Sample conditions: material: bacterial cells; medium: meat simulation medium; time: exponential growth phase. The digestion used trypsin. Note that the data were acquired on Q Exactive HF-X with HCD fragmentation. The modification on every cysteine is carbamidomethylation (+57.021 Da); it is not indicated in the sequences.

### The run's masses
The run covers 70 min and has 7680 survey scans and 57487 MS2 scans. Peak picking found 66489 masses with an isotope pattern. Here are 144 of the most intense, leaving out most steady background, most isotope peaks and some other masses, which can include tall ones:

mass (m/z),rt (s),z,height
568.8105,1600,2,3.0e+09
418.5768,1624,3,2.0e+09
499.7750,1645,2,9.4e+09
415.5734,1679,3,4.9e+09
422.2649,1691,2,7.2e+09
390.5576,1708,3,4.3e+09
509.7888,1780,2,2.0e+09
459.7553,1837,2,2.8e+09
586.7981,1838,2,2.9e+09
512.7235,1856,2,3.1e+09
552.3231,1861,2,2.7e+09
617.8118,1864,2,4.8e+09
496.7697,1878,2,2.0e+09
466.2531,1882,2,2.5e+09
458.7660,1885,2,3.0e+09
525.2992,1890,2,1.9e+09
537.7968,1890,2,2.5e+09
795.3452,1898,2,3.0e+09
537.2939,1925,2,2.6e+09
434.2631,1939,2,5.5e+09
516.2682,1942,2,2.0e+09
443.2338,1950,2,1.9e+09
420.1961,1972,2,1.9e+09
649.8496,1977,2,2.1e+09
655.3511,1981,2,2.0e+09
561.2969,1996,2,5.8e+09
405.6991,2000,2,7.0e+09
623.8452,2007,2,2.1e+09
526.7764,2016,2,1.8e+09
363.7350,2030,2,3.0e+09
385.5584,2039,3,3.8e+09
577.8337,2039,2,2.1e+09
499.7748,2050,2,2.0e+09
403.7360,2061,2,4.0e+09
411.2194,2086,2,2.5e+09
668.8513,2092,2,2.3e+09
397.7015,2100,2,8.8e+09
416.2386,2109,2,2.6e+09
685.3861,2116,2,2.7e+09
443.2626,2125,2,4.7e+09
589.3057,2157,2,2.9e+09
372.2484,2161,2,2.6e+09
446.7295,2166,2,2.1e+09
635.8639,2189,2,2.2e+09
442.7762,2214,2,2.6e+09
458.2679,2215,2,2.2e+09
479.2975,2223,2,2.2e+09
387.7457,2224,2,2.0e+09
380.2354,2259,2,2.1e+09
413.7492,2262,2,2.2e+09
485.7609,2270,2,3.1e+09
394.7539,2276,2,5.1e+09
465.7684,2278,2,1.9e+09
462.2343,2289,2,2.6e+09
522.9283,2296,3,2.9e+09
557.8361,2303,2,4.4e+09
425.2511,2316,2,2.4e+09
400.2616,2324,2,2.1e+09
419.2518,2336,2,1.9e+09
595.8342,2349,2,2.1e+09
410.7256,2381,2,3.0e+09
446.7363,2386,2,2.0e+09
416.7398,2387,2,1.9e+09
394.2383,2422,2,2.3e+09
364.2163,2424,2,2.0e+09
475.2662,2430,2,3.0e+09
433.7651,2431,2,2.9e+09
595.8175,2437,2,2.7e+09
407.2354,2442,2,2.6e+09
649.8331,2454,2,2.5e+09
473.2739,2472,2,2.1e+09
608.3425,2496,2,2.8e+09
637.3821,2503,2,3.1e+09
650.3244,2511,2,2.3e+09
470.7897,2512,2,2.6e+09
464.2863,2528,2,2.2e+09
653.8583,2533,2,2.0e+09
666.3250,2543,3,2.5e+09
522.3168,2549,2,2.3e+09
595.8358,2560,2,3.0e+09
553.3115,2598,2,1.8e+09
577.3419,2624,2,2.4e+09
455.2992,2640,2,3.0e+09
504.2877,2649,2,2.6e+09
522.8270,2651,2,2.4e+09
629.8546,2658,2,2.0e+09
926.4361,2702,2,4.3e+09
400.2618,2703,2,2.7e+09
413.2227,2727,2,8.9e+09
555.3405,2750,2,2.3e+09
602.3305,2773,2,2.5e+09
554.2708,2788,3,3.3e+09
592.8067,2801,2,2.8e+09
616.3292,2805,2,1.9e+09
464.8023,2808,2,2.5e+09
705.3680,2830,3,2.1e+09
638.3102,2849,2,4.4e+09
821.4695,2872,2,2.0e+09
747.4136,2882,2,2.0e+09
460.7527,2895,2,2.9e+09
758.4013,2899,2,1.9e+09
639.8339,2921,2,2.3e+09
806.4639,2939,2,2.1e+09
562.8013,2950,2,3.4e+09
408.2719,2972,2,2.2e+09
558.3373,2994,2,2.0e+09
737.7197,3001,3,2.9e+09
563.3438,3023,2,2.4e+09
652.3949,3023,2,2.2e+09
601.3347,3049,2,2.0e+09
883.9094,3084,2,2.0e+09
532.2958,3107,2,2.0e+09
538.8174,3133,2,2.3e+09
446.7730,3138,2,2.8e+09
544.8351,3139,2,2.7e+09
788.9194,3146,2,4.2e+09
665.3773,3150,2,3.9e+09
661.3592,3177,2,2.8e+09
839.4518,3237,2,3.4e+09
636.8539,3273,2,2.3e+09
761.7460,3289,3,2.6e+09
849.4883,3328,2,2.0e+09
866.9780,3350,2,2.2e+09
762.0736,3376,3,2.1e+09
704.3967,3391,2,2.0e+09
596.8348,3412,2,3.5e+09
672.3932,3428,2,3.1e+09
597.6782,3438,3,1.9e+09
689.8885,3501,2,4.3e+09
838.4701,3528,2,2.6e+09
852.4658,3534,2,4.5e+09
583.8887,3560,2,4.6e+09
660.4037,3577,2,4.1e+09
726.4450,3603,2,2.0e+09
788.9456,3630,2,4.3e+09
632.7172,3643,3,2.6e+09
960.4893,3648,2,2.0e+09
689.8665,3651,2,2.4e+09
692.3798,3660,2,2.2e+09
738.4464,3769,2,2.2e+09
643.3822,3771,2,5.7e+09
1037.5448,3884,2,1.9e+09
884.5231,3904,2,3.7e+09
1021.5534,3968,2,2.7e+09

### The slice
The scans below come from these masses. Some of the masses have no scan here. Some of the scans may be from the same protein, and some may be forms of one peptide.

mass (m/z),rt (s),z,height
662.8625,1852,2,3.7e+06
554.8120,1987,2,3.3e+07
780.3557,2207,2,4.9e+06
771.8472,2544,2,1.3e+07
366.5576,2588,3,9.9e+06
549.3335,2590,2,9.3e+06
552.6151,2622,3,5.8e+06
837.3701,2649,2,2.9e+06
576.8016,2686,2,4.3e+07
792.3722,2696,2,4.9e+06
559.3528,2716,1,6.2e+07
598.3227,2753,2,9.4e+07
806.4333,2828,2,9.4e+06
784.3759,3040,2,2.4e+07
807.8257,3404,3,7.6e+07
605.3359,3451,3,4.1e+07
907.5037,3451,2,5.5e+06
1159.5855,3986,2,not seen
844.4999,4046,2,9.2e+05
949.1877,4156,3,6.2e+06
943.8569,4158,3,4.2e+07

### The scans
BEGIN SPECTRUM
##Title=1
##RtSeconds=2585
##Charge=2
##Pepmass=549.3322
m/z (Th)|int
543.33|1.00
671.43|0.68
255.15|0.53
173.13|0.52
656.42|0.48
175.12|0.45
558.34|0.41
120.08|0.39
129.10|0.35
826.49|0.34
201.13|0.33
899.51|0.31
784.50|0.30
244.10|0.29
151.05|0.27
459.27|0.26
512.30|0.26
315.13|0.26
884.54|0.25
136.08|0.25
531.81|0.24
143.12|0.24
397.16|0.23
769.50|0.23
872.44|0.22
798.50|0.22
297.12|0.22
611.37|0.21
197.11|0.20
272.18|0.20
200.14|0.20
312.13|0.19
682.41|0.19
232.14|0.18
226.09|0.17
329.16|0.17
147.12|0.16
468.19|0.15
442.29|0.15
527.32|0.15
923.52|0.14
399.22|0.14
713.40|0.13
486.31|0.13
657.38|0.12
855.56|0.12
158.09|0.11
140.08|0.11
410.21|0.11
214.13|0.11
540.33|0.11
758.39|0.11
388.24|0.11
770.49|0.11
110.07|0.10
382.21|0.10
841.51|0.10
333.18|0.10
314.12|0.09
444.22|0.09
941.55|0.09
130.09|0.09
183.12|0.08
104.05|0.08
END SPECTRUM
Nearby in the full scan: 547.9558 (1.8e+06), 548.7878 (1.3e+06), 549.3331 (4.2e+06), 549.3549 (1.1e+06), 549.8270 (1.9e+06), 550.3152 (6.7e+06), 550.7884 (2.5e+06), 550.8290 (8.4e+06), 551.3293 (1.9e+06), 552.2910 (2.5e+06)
Candidate: GRDLLTGLPR [99%]
Explained peaks:
158.09	y_1-NH3
175.12	y_1
197.11	b_2-NH3
214.13	b_2
255.15	y_2-NH3
272.18	y_2
312.13	b_3-NH3
329.16	b_3
442.29	y_4
512.30	y_9-NH3++
540.33	precursor-H2O++
543.33	y_5
656.42	y_6
713.40	b_7
769.50	y_7
798.50	a_8
826.49	b_8
884.54	y_8

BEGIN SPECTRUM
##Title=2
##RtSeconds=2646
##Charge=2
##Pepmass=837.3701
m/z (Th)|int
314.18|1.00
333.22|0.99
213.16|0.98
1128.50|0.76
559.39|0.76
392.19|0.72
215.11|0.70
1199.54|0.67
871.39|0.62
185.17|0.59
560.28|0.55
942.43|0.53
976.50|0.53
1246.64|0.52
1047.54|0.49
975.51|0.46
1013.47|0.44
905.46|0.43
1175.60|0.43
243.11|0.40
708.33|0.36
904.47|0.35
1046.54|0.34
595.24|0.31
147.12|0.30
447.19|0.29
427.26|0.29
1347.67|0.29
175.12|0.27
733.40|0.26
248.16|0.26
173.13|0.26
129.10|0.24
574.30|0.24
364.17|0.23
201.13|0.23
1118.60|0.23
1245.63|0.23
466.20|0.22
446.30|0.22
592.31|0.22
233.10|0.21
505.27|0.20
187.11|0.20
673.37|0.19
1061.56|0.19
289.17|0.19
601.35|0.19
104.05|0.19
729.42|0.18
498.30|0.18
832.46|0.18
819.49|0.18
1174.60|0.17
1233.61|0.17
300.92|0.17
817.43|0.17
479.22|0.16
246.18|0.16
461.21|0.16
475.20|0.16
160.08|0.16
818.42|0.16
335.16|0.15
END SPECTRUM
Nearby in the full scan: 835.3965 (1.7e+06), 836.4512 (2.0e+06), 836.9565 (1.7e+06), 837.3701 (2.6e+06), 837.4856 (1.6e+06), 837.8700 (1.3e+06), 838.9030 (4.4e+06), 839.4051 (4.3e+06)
Candidate: MTNQADAAYLEMCR [99%]
Explained peaks:
104.05	immonium M
175.12	y_1
233.10	b_2
335.16	y_2
466.20	y_3
475.20	b_4
595.24	y_4
708.33	y_5
871.39	y_6
942.43	y_7
1013.47	y_8
1128.50	y_9
1199.54	y_10

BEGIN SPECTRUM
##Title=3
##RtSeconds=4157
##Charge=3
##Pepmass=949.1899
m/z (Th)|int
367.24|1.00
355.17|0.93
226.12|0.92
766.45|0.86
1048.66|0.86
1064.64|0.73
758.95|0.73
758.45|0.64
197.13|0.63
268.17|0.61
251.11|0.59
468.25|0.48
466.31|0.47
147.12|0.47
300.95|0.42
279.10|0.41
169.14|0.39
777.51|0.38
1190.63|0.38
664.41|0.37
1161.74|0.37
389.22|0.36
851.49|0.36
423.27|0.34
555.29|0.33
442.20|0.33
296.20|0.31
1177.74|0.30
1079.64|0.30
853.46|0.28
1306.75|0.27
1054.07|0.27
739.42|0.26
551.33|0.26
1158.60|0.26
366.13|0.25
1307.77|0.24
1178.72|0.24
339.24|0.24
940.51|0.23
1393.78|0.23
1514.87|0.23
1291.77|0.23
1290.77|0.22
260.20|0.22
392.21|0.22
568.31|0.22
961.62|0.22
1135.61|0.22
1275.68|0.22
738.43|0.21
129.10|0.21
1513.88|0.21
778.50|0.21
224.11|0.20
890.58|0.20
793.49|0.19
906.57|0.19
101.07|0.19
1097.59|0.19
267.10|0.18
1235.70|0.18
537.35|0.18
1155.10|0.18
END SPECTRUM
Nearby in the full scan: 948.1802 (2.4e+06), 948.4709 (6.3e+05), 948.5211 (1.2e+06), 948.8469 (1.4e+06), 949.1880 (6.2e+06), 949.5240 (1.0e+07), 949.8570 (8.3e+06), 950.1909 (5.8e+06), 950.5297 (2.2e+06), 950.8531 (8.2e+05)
Candidate: VPVAVADSPLDAVAM(ox)GTGVLLDHLVNQK [99%]
Explained peaks:
101.07	immonium Q
129.10	y_1-H2O
147.12	y_1
169.14	a_2
197.13	b_2
268.17	int PVA
296.20	b_3
339.24	a_4
367.24	b_4
389.22	y_3
466.31	b_5
537.35	b_6
738.43	y_6
739.42	b_8
853.46	y_7
940.51	y_18-NH3++
1054.07	y_20++
1079.64	y_9
1097.59	y_21++
1135.61	b_12
1155.10	y_22++
1178.72	y_10
1190.63	y_23++
1235.70	y_11
1275.68	y_25++
1393.78	y_13

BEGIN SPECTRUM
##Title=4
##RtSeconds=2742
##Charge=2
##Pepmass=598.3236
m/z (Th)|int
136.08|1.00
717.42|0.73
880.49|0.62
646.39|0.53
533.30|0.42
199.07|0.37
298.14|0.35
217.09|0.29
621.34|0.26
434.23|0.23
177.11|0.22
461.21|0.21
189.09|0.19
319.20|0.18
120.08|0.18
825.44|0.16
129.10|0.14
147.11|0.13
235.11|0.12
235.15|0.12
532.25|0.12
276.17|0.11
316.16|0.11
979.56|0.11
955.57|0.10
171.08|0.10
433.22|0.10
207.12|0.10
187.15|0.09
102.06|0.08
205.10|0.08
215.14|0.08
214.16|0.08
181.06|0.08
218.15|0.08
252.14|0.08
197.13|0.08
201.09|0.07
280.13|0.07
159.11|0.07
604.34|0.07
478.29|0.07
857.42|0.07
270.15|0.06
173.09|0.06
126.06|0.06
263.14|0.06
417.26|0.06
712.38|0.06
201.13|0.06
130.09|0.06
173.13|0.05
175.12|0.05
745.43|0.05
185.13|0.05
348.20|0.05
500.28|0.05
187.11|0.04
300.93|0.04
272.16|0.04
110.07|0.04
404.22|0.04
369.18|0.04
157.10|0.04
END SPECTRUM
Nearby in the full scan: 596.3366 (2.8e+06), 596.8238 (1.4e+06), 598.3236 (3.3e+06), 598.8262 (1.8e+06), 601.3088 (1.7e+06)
Candidate: ESVYAIVDTAK [99%]
Explained peaks:
102.06	a_1
129.10	y_1-H2O
130.09	y_1-NH3
136.08	immonium Y
147.11	y_1
159.11	int SV-CO
173.09	int TA
185.13	int AI
187.11	int SV
189.09	a_2
199.07	b_2-H2O
201.13	y_2-NH3
207.12	int YA-CO
217.09	b_2
218.15	y_2
235.11	int YA
235.15	int VY-CO
263.14	int VY
298.14	b_3-H2O
316.16	b_3
319.20	y_3
348.20	int YAI
434.23	y_4
461.21	b_4-H2O
532.25	b_5-H2O
533.30	y_5
646.39	y_6
717.42	y_7
880.49	y_8
979.56	y_9

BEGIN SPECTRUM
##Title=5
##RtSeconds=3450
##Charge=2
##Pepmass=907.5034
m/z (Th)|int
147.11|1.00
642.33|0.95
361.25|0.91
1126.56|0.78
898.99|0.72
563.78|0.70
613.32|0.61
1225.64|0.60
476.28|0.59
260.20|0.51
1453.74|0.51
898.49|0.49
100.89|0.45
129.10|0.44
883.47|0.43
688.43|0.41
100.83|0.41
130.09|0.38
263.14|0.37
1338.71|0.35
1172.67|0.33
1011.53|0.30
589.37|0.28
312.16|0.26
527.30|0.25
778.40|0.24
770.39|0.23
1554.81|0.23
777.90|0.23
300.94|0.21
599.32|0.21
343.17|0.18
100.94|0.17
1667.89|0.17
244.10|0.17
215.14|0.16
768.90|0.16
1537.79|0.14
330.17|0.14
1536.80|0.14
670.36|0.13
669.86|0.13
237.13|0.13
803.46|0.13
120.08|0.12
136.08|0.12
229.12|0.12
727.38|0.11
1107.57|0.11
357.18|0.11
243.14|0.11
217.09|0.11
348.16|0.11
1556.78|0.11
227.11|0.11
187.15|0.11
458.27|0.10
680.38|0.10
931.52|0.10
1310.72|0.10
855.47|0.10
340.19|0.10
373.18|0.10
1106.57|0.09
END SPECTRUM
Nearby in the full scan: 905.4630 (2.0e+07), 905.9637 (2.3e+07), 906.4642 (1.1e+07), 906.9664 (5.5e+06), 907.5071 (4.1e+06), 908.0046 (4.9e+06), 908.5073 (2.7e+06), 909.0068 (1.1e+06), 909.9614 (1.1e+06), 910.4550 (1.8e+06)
Candidate: RGEAIDQIQDVIDTIK [99%]
Explained peaks:
129.10	y_1-H2O
130.09	y_1-NH3
147.11	y_1
187.15	int TI-CO
215.14	int TI
217.09	int DT
229.12	int ID
244.10	int DQ
260.20	y_2
312.16	int IDT-H2O
330.17	int IDT
343.17	b_3
357.18	int IDQ
361.25	y_3
458.27	y_4-H2O
476.28	y_4
527.30	b_5
563.78	b_10++
589.37	y_5
613.32	b_11++
642.33	b_6
669.86	b_12++
670.36	b_12++ isotope
688.43	y_6
727.38	b_13++
768.90	b_14-H2O++
770.39	b_7
777.90	b_14++
778.40	b_14++ isotope
803.46	y_7
883.47	b_8
898.49	precursor-H2O++
898.99	precursor-NH3++
931.52	y_8
1011.53	b_9
1126.56	b_10
1172.67	y_10
1225.64	b_11
1310.72	a_12
1338.71	b_12
1453.74	b_13
1554.81	b_14
1667.89	b_15

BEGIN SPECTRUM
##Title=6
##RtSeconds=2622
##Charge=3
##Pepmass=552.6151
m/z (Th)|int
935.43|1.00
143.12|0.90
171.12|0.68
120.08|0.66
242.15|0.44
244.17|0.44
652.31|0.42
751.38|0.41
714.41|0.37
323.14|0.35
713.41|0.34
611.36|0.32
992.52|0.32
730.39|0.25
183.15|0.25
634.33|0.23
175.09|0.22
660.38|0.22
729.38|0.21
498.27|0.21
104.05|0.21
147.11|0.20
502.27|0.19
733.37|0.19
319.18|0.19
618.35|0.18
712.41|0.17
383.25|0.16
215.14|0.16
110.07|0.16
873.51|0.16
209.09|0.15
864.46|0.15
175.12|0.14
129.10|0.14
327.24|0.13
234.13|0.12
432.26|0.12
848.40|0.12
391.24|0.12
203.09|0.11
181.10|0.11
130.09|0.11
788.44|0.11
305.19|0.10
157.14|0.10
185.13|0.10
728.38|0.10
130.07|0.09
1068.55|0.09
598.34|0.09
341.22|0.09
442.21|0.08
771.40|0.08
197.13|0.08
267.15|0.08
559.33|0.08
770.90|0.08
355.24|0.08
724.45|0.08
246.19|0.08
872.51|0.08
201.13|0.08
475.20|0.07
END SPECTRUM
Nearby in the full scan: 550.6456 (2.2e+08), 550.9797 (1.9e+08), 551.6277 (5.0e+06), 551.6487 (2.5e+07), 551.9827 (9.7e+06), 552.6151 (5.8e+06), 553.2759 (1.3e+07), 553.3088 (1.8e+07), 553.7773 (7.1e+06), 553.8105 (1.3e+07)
Candidate: MAGNTLDNDILN(deam)HVK [90%]
Explained peaks:
104.05	immonium M
110.07	immonium H
129.10	y_1-H2O
130.09	y_1-NH3
147.11	y_1
175.09	a_2
203.09	b_2
246.19	y_2
383.25	y_3
475.20	b_5
498.27	y_4
611.36	y_5
724.45	y_6
1068.55	y_9

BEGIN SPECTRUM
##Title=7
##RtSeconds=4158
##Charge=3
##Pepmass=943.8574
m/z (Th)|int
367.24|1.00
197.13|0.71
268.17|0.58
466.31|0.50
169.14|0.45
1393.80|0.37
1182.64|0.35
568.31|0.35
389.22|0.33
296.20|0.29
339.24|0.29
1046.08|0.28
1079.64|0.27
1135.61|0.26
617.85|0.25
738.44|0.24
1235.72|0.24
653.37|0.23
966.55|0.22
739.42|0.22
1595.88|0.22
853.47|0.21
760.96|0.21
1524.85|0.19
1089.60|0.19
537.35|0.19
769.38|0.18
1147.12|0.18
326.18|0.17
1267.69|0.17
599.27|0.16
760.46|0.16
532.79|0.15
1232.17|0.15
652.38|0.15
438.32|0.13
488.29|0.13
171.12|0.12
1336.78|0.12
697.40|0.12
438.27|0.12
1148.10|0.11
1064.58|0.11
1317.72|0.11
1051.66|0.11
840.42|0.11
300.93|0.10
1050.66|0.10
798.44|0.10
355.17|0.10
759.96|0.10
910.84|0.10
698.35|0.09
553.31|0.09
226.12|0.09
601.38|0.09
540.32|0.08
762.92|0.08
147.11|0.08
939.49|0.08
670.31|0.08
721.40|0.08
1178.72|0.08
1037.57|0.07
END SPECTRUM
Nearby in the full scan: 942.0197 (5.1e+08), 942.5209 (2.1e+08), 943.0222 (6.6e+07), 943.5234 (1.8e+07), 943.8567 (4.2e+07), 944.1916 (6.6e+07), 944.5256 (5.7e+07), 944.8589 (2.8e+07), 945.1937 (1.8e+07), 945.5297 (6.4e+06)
Relative to scan 3, the neutral mass is about 16.00 Da lighter. Recurring here: scan 3's y_1, y_3, y_6, y_7, y_9, y_10, y_11 and y_13. Moved by the same mass, divided by the ion's charge: that scan's y_20++ to 1046.08, y_21++ to 1089.60, y_22++ to 1147.12, y_23++ to 1182.64, y_25++ to 1267.69.
Candidate: VPVAVADSPLDAVAMGTGVLLDHLVNQK [85%] or PVVAVADSPLDAVAMGTGVLLDHLVNQK [15%]
Two adjacent residues could be the other way round.
Explained peaks (first sequence):
147.11	y_1
169.14	a_2
171.12	int VA
197.13	b_2
268.17	int PVA
296.20	b_3
326.18	int PLD
339.24	a_4
367.24	b_4
389.22	y_3
438.32	a_5
466.31	b_5
488.29	y_4
537.35	b_6
540.32	y_9++
553.31	int PVAVAD
601.38	y_5
697.40	y_13++
721.40	y_6-NH3
738.44	y_6
739.42	b_8
762.92	y_14++
798.44	y_15++
853.47	y_7
910.84	y_27+++
966.55	y_8
1037.57	y_20-NH3++
1046.08	y_20++
1064.58	b_11
1079.64	y_9
1089.60	y_21++
1135.61	b_12
1147.12	y_22++
1178.72	y_10
1182.64	y_23++
1232.17	y_24++
1235.72	y_11
1267.69	y_25++
1336.78	y_12
1393.80	y_13
1524.85	y_14
1595.88	y_15

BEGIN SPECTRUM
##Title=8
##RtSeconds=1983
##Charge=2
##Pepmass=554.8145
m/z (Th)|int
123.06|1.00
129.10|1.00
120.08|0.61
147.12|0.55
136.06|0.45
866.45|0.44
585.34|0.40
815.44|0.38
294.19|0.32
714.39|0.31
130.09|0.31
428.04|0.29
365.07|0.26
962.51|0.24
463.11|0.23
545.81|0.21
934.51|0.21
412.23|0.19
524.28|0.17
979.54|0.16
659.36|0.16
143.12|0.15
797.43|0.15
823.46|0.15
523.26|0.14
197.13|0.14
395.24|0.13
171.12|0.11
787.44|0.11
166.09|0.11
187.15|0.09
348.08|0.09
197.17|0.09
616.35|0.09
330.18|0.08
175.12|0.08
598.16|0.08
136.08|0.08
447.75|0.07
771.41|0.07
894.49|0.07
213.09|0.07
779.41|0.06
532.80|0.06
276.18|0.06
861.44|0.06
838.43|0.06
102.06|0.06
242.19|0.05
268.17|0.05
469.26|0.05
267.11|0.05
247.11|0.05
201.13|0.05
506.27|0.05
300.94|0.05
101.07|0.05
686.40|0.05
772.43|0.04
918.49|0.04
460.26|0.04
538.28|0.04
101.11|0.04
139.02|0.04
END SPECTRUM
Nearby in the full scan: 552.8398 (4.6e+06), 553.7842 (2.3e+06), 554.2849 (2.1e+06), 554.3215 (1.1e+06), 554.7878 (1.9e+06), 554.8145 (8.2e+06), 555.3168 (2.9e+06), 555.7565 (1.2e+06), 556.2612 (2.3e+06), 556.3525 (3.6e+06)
Candidate: RVLTDETFK [99%]
Explained peaks:
101.11	immonium K
102.06	immonium E
120.08	immonium F
129.10	y_1-H2O
130.09	y_1-NH3
147.12	y_1
276.18	y_2-H2O
294.19	y_2
395.24	y_3
506.27	y_4-H2O
524.28	y_4
545.81	precursor-H2O++
585.34	b_5
714.39	b_6
787.44	a_7
797.43	b_7-H2O
815.44	b_7
934.51	a_8
962.51	b_8

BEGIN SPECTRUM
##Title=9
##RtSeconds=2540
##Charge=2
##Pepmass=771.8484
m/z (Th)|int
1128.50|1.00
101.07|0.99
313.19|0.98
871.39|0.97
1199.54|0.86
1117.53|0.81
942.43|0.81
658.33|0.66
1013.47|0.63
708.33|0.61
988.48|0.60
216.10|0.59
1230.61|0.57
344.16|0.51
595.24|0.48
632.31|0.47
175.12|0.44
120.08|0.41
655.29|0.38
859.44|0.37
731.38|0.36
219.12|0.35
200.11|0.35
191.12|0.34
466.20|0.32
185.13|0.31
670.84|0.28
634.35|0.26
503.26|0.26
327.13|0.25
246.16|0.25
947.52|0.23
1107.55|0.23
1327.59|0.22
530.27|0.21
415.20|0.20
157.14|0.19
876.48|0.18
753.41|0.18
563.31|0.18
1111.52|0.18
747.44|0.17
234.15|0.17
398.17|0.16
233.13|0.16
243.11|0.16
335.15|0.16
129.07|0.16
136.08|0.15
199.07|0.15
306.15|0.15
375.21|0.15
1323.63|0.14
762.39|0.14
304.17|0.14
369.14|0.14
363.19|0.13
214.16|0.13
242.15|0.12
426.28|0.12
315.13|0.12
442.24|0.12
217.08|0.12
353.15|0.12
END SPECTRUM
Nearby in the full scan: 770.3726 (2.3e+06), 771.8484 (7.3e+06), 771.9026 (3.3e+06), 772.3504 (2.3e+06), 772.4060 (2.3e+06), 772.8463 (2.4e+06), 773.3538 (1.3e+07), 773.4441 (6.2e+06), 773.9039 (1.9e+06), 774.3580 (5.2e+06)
Against scan 2, this peptide measures about 131.04 Da lighter. Shared peaks include scan 2's y_3, y_4, y_5, y_6, y_7, y_8, y_9 and y_10. Shifted by that mass: scan 2's b_4 to 344.16 (b_3 here).
Candidate: TNQADAAYLEMCR [99%]
Explained peaks:
101.07	immonium Q
136.08	immonium Y
175.12	y_1
199.07	b_2-NH3
200.11	int QA
216.10	b_2
243.11	int NQ
315.13	int QAD
327.13	b_3-NH3
335.15	y_2
344.16	b_3
398.17	b_4-NH3
415.20	b_4
466.20	y_3
595.24	y_4
655.29	y_11-H2O++
708.33	y_5
871.39	y_6
942.43	y_7
1013.47	y_8
1128.50	y_9
1199.54	y_10
1327.59	y_11
Likely interfering peptide: FASECAEIATVESK, charge 2, m/z 771.37; its peaks: b_2 219.12, y_2 234.15, b_3 306.15, y_3 363.19, y_5 563.31, y_6 634.35, y_7 747.44, y_8 876.48, y_9 947.52, y_10 1107.55, y_12 1323.63

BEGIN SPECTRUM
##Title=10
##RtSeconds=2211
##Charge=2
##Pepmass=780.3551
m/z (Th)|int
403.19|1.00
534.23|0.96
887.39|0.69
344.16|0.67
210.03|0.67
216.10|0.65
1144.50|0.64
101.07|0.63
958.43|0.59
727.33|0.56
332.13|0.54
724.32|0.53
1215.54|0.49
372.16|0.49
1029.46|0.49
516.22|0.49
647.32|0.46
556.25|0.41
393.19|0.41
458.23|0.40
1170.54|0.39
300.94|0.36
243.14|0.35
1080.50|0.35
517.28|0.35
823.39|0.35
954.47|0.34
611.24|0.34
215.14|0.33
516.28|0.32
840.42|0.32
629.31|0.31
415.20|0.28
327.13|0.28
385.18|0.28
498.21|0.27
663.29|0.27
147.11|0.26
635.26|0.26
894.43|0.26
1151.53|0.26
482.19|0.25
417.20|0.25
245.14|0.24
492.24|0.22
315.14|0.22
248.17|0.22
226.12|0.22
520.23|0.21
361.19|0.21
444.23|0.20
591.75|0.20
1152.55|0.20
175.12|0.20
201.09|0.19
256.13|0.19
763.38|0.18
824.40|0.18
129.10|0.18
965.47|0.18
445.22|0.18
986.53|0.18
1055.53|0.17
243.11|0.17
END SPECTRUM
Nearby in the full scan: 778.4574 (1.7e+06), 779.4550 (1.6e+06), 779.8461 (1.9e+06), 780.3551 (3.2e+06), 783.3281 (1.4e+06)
Candidate: TNQADAAYLEM(ox)CR picked at isotope +1 [90%]
Explained peaks:
101.07	immonium Q
175.12	y_1
216.10	b_2
315.14	int QAD
327.13	b_3-NH3
344.16	b_3
415.20	b_4
482.19	y_3
611.24	y_4
663.29	y_11-H2O++
724.32	y_5
823.39	y_6-CH4SO
887.39	y_6
894.43	y_7-CH4SO
958.43	y_7
965.47	y_8-CH4SO
1029.46	y_8
1144.50	y_9
1151.53	y_10-CH4SO
1215.54	y_10

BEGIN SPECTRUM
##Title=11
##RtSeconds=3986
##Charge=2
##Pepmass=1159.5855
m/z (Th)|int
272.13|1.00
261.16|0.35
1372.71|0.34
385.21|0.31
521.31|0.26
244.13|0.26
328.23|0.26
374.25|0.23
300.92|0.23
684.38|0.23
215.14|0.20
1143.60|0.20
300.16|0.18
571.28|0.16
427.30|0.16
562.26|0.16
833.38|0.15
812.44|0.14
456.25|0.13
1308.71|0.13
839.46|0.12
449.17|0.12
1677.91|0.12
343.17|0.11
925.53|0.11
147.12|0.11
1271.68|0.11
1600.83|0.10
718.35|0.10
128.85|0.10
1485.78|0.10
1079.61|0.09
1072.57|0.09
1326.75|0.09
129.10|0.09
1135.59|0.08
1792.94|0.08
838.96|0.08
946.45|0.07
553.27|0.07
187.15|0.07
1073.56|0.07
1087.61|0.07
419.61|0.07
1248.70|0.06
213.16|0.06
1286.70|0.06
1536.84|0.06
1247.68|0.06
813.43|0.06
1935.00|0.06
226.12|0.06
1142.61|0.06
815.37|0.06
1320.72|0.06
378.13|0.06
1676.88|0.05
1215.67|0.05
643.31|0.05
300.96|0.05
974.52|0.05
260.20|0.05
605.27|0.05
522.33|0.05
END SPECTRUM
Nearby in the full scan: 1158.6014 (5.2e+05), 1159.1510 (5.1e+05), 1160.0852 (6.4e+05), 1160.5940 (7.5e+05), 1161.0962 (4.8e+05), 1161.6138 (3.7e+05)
Candidate: DGVIADFDITQAM(ox)LQYFINK [99%]
Explained peaks:
129.10	y_1-H2O
147.12	y_1
187.15	int IT-CO
213.16	int VI
215.14	int IT
244.13	a_3
261.16	y_2
272.13	b_3
300.16	int IAD
374.25	y_3
378.13	int DFD
385.21	b_4
449.17	int ADFD
456.25	b_5
521.31	y_4
553.27	b_6-H2O
571.28	b_6
684.38	y_5
718.35	b_7
812.44	y_6
815.37	b_8-H2O
833.38	b_8
925.53	y_7
946.45	b_9
1072.57	y_8
1073.56	y_18++
1143.60	y_9
1271.68	y_10
1308.71	y_11-CH4SO
1372.71	y_11
1485.78	y_12
1600.83	y_13

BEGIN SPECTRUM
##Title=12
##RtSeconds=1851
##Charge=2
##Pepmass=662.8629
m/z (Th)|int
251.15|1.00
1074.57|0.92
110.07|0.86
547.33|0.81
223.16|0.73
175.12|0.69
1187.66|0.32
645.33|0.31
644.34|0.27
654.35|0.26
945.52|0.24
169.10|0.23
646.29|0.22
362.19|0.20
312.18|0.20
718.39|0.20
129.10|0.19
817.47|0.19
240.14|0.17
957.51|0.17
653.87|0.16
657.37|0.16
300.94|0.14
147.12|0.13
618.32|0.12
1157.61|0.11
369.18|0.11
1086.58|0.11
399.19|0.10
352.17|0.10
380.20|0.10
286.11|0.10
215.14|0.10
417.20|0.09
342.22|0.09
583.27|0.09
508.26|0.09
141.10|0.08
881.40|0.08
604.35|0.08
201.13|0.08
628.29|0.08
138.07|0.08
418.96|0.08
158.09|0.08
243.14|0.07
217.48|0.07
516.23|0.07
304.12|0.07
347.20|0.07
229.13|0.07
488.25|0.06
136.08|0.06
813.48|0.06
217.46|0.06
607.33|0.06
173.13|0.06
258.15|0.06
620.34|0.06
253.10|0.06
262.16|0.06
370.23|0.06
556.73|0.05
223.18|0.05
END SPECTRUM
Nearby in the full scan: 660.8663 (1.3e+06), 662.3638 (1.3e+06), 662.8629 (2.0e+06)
Candidate: HLEQVNTQLSR [99%]
Explained peaks:
110.07	immonium H
158.09	y_1-NH3
173.13	int LS-CO
175.12	y_1
201.13	int LS
215.14	int LE-CO
223.16	a_2
243.14	int LE
251.15	b_2
262.16	y_2
362.19	b_3-H2O
380.20	b_3
508.26	b_4
604.35	y_5
607.33	b_5
654.35	precursor-NH3++
718.39	y_6
817.47	y_7
945.52	y_8
1074.57	y_9
1187.66	y_10

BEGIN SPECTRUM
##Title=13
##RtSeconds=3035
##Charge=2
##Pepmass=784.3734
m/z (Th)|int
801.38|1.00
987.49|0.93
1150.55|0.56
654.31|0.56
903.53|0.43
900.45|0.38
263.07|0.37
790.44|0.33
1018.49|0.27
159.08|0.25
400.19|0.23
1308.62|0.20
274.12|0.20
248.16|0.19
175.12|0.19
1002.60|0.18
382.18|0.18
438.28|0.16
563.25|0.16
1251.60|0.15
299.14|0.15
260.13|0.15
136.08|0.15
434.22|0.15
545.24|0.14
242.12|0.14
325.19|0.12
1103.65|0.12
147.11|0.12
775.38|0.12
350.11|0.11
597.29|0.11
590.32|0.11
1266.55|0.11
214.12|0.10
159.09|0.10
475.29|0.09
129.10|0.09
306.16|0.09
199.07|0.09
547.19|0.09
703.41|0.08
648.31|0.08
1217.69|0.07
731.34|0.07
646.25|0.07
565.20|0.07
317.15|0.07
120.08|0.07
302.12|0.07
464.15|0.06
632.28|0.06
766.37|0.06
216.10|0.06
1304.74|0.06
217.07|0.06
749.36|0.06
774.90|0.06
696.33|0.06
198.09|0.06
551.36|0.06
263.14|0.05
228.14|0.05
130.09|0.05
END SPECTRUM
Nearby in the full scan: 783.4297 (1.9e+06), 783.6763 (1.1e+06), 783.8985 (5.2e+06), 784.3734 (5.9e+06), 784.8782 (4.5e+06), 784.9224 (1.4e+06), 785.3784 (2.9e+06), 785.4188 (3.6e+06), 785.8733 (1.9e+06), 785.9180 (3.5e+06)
Candidate: TGTGTYSVFGYQMR [99%]
Explained peaks:
120.08	immonium F
136.08	immonium Y
159.08	b_2
175.12	y_1
198.09	int GTG-H2O
216.10	int GTG
242.12	b_3-H2O
260.13	b_3
299.14	b_4-H2O
306.16	y_2
317.15	b_4
400.19	b_5-H2O
434.22	y_3
563.25	b_6-H2O
597.29	y_4
654.31	y_5
696.33	y_12-H2O++
749.36	b_8-H2O
801.38	y_6
900.45	y_7
987.49	y_8
1150.55	y_9
1251.60	y_10
1308.62	y_11
Likely interfering peptide: M(ox)DSNTVLSLDNITK, charge 2, m/z 783.90; its peaks: y_1 147.11, y_2 248.16, b_2 263.07, b_3 350.11, b_4 464.15, y_4 475.29, b_5 565.20, y_5 590.32, y_6 703.41, y_7 790.44, y_8 903.53, y_9 1002.60, y_10 1103.65, y_11 1217.69

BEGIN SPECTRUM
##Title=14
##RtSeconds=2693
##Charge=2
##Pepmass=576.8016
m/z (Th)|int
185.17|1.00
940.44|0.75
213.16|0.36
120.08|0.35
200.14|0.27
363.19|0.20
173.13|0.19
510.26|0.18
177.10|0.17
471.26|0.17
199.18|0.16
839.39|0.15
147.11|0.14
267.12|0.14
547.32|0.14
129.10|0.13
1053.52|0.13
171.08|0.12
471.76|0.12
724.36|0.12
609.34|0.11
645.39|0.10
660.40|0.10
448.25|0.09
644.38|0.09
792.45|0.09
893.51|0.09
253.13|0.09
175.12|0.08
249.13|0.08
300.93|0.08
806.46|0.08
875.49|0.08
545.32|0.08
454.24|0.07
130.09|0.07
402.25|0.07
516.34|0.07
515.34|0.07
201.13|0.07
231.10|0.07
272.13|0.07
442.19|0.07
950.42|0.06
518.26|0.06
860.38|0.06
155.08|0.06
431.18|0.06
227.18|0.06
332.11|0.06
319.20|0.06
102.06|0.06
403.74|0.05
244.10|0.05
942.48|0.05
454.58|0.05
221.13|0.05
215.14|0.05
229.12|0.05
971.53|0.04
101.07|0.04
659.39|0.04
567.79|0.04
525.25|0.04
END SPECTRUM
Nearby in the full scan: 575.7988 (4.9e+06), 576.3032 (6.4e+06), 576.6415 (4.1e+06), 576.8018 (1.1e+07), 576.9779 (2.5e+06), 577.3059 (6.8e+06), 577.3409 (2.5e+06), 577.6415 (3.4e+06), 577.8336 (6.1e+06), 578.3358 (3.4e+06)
Candidate: VLTDDVFSEK [99%]
Explained peaks:
102.06	immonium E
120.08	immonium F
129.10	y_1-H2O
130.09	y_1-NH3
147.11	y_1
185.17	a_2
213.16	b_2
215.14	int LT
332.11	int TDD
363.19	y_3
431.18	int TDDV
510.26	y_4
518.26	y_9-H2O++
567.79	precursor-H2O++
609.34	y_5
724.36	y_6
839.39	y_7
940.44	y_8
1053.52	y_9

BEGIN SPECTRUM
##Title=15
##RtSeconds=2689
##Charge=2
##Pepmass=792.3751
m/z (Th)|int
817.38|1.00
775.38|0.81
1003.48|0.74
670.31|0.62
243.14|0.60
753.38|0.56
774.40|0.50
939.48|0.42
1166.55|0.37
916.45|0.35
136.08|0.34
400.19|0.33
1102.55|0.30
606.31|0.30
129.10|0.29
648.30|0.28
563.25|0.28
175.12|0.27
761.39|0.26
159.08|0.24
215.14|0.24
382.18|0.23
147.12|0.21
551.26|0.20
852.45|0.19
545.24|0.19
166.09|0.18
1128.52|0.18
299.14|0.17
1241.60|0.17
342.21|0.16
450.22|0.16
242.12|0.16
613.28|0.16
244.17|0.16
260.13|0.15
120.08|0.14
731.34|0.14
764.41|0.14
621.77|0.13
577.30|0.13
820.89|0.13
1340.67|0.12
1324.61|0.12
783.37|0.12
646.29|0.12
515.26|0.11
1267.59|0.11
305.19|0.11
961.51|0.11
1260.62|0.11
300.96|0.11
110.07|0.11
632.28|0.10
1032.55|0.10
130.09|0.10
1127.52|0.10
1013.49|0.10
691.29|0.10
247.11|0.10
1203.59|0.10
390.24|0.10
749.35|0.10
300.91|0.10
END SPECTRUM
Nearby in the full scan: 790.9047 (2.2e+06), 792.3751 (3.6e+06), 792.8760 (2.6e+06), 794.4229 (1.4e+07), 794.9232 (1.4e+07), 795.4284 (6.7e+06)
Compared with scan 13, this peptide measures about 16.00 Da heavier. Shared peaks include scan 13's b_2, b_3 and y_1. Moved by the same mass: scan 13's y_3 to 450.22, y_4 to 613.28, y_5 to 670.31, y_6 to 817.38, y_7 to 916.45.
Candidate: TGTGTYSVFGYQM(ox)R [99%]
Explained peaks:
120.08	immonium F
136.08	immonium Y
159.08	b_2
175.12	y_1
242.12	b_3-H2O
260.13	b_3
299.14	b_4-H2O
400.19	b_5-H2O
450.22	y_3
563.25	b_6-H2O
606.31	y_5-CH4SO
613.28	y_4
670.31	y_5
749.35	b_8-H2O
753.38	y_6-CH4SO
783.37	precursor-H2O++
817.38	y_6
852.45	y_7-CH4SO
916.45	y_7
939.48	y_8-CH4SO
1003.48	y_8
1102.55	y_9-CH4SO
1166.55	y_9
1203.59	y_10-CH4SO
1260.62	y_11-CH4SO
1267.59	y_10
1324.61	y_11

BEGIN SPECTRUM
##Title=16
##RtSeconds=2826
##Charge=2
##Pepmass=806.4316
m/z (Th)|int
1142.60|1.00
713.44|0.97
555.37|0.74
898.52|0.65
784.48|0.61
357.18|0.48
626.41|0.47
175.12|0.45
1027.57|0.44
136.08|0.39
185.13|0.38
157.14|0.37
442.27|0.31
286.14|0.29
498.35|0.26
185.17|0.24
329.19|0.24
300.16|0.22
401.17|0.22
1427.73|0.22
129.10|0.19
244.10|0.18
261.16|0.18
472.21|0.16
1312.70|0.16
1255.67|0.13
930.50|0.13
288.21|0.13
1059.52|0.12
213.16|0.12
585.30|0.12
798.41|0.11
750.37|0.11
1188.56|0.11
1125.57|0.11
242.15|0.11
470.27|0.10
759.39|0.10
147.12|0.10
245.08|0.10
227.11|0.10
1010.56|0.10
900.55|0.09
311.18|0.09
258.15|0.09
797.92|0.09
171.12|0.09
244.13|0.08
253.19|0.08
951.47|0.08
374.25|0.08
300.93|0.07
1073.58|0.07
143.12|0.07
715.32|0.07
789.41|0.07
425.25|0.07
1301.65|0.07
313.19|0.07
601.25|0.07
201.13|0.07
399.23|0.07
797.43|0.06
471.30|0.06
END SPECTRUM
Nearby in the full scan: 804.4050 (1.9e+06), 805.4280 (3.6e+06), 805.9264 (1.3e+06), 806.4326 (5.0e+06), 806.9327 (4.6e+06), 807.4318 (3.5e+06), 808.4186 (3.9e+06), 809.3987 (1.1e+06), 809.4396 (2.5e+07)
Candidate: LQDIDVIYYVAGSR [90%]
Explained peaks:
136.08	immonium Y
175.12	y_1
242.15	b_2
329.19	a_3
357.18	b_3
442.27	a_4
470.27	b_4
472.21	int QDID
585.30	b_5
797.43	b_7
797.92	precursor-NH3++
1010.56	y_9-NH3
1027.57	y_9
1125.57	y_10-NH3
1142.60	y_10
1255.67	y_11

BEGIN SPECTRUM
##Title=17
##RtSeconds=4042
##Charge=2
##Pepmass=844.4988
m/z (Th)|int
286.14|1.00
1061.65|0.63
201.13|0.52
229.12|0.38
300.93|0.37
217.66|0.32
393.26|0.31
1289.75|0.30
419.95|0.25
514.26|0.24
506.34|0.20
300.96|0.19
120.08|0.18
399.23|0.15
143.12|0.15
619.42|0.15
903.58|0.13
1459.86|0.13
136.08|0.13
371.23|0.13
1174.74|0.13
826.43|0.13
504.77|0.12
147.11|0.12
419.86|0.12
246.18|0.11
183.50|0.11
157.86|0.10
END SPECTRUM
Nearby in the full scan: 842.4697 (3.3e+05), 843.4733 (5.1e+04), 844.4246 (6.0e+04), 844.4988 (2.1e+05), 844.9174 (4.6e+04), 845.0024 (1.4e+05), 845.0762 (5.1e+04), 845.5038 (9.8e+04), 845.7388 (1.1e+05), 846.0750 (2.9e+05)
Candidate: DIGIDLGTANVLIFVK [99%]
Explained peaks:
120.08	immonium F
147.11	y_1
201.13	a_2
229.12	b_2
246.18	y_2
286.14	b_3
371.23	a_4
393.26	y_3
399.23	b_4
506.34	y_4
514.26	b_5
619.42	y_5
903.58	y_8
1061.65	y_10
1174.74	y_11
1289.75	y_12
1459.86	y_14

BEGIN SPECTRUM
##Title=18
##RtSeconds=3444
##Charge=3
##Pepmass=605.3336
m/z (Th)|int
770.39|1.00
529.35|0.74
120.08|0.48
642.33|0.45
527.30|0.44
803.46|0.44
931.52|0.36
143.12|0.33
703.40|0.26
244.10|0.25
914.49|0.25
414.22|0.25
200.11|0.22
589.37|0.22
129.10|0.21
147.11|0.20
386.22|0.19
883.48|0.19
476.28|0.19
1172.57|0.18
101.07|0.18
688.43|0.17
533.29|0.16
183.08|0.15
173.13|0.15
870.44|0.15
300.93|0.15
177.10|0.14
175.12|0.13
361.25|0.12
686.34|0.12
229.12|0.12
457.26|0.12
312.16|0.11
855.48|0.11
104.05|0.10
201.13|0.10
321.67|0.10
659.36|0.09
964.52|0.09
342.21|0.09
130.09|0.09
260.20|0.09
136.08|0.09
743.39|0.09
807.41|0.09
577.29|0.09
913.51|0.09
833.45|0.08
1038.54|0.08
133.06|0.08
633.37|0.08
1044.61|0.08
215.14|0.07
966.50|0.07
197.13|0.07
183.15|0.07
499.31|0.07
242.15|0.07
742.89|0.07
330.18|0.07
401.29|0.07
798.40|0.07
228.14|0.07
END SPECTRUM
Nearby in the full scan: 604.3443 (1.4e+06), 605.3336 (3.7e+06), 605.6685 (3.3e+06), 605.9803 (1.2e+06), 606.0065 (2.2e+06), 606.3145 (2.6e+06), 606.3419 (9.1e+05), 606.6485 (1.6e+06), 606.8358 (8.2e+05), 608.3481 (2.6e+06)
The same neutral mass as scan 5, at another charge and at about the same time. Shared peaks include scan 5's b_8, y_1, y_2, y_3, y_4, y_6, y_7 and y_8.
Candidate: RGEAIDQIQDVIDTIK [99%]
Explained peaks:
101.07	immonium Q
129.10	y_1-H2O
130.09	y_1-NH3
147.11	y_1
197.13	int TI-H2O
201.13	int ID-CO
215.14	int TI
229.12	int ID
242.15	int QI
244.10	int DQ
260.20	y_2
321.67	b_6++
361.25	y_3
414.22	b_4
457.26	y_8-H2O++
476.28	y_4
499.31	a_5
527.30	b_5
642.33	b_6
688.43	y_6
770.39	b_7
803.46	y_7
855.48	a_8
883.48	b_8
913.51	y_8-H2O
914.49	y_8-NH3
931.52	y_8
1044.61	y_9
Likely interfering peptide: KMSMVFQNFGLFPNR, charge 3, m/z 605.98; its peaks: y_1 175.12, y_3 386.22, y_4 533.29, b_5 577.29, y_6 703.40

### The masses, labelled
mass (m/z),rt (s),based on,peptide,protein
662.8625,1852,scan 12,HLEQVNTQLSR,thyA
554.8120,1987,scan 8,RVLTDETFK,thyA
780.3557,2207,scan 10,TNQADAAYLEM(ox)CR picked at isotope +1,thyA
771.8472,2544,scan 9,TNQADAAYLEMCR,thyA
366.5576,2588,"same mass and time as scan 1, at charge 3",GRDLLTGLPR,mbl
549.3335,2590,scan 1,GRDLLTGLPR,mbl
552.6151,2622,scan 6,MAGNTLDNDILN(deam)HVK,mbl
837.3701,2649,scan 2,MTNQADAAYLEMCR,thyA
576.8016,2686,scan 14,VLTDDVFSEK,thyA
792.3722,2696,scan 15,TGTGTYSVFGYQM(ox)R,thyA
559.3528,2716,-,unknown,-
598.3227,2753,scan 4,ESVYAIVDTAK,mbl
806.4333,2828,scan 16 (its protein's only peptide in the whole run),LQDIDVIYYVAGSR,SDR family oxidoreductase (A0A9Q3SZF7) (rests on one peptide)
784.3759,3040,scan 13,TGTGTYSVFGYQMR,thyA
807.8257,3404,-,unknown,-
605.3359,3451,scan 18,RGEAIDQIQDVIDTIK,thyA
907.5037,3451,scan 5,RGEAIDQIQDVIDTIK,thyA
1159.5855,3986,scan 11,DGVIADFDITQAM(ox)LQYFINK,mbl
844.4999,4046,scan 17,DIGIDLGTANVLIFVK,mbl
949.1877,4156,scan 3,VPVAVADSPLDAVAM(ox)GTGVLLDHLVNQK,mbl
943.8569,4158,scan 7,VPVAVADSPLDAVAMGTGVLLDHLVNQK,mbl

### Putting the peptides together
- Scans 1, 3, 4, 6, 7, 11 and 17: 6 peptides of Cell shape-determining protein MreB (mbl, A0A1D2JY36). These scans cover residues 4-19, 66-85, 176-190, 225-234, 249-259 and 300-327 of its 327 residues.
- Scans 2, 5, 8, 9, 10, 12, 13, 14, 15 and 18: 7 peptides of Thymidylate synthase (thyA, A0A1D2KV23). These scans cover residues 1-14, 27-40, 110-118, 132-141, 160-175 and 267-277 of its 319 residues.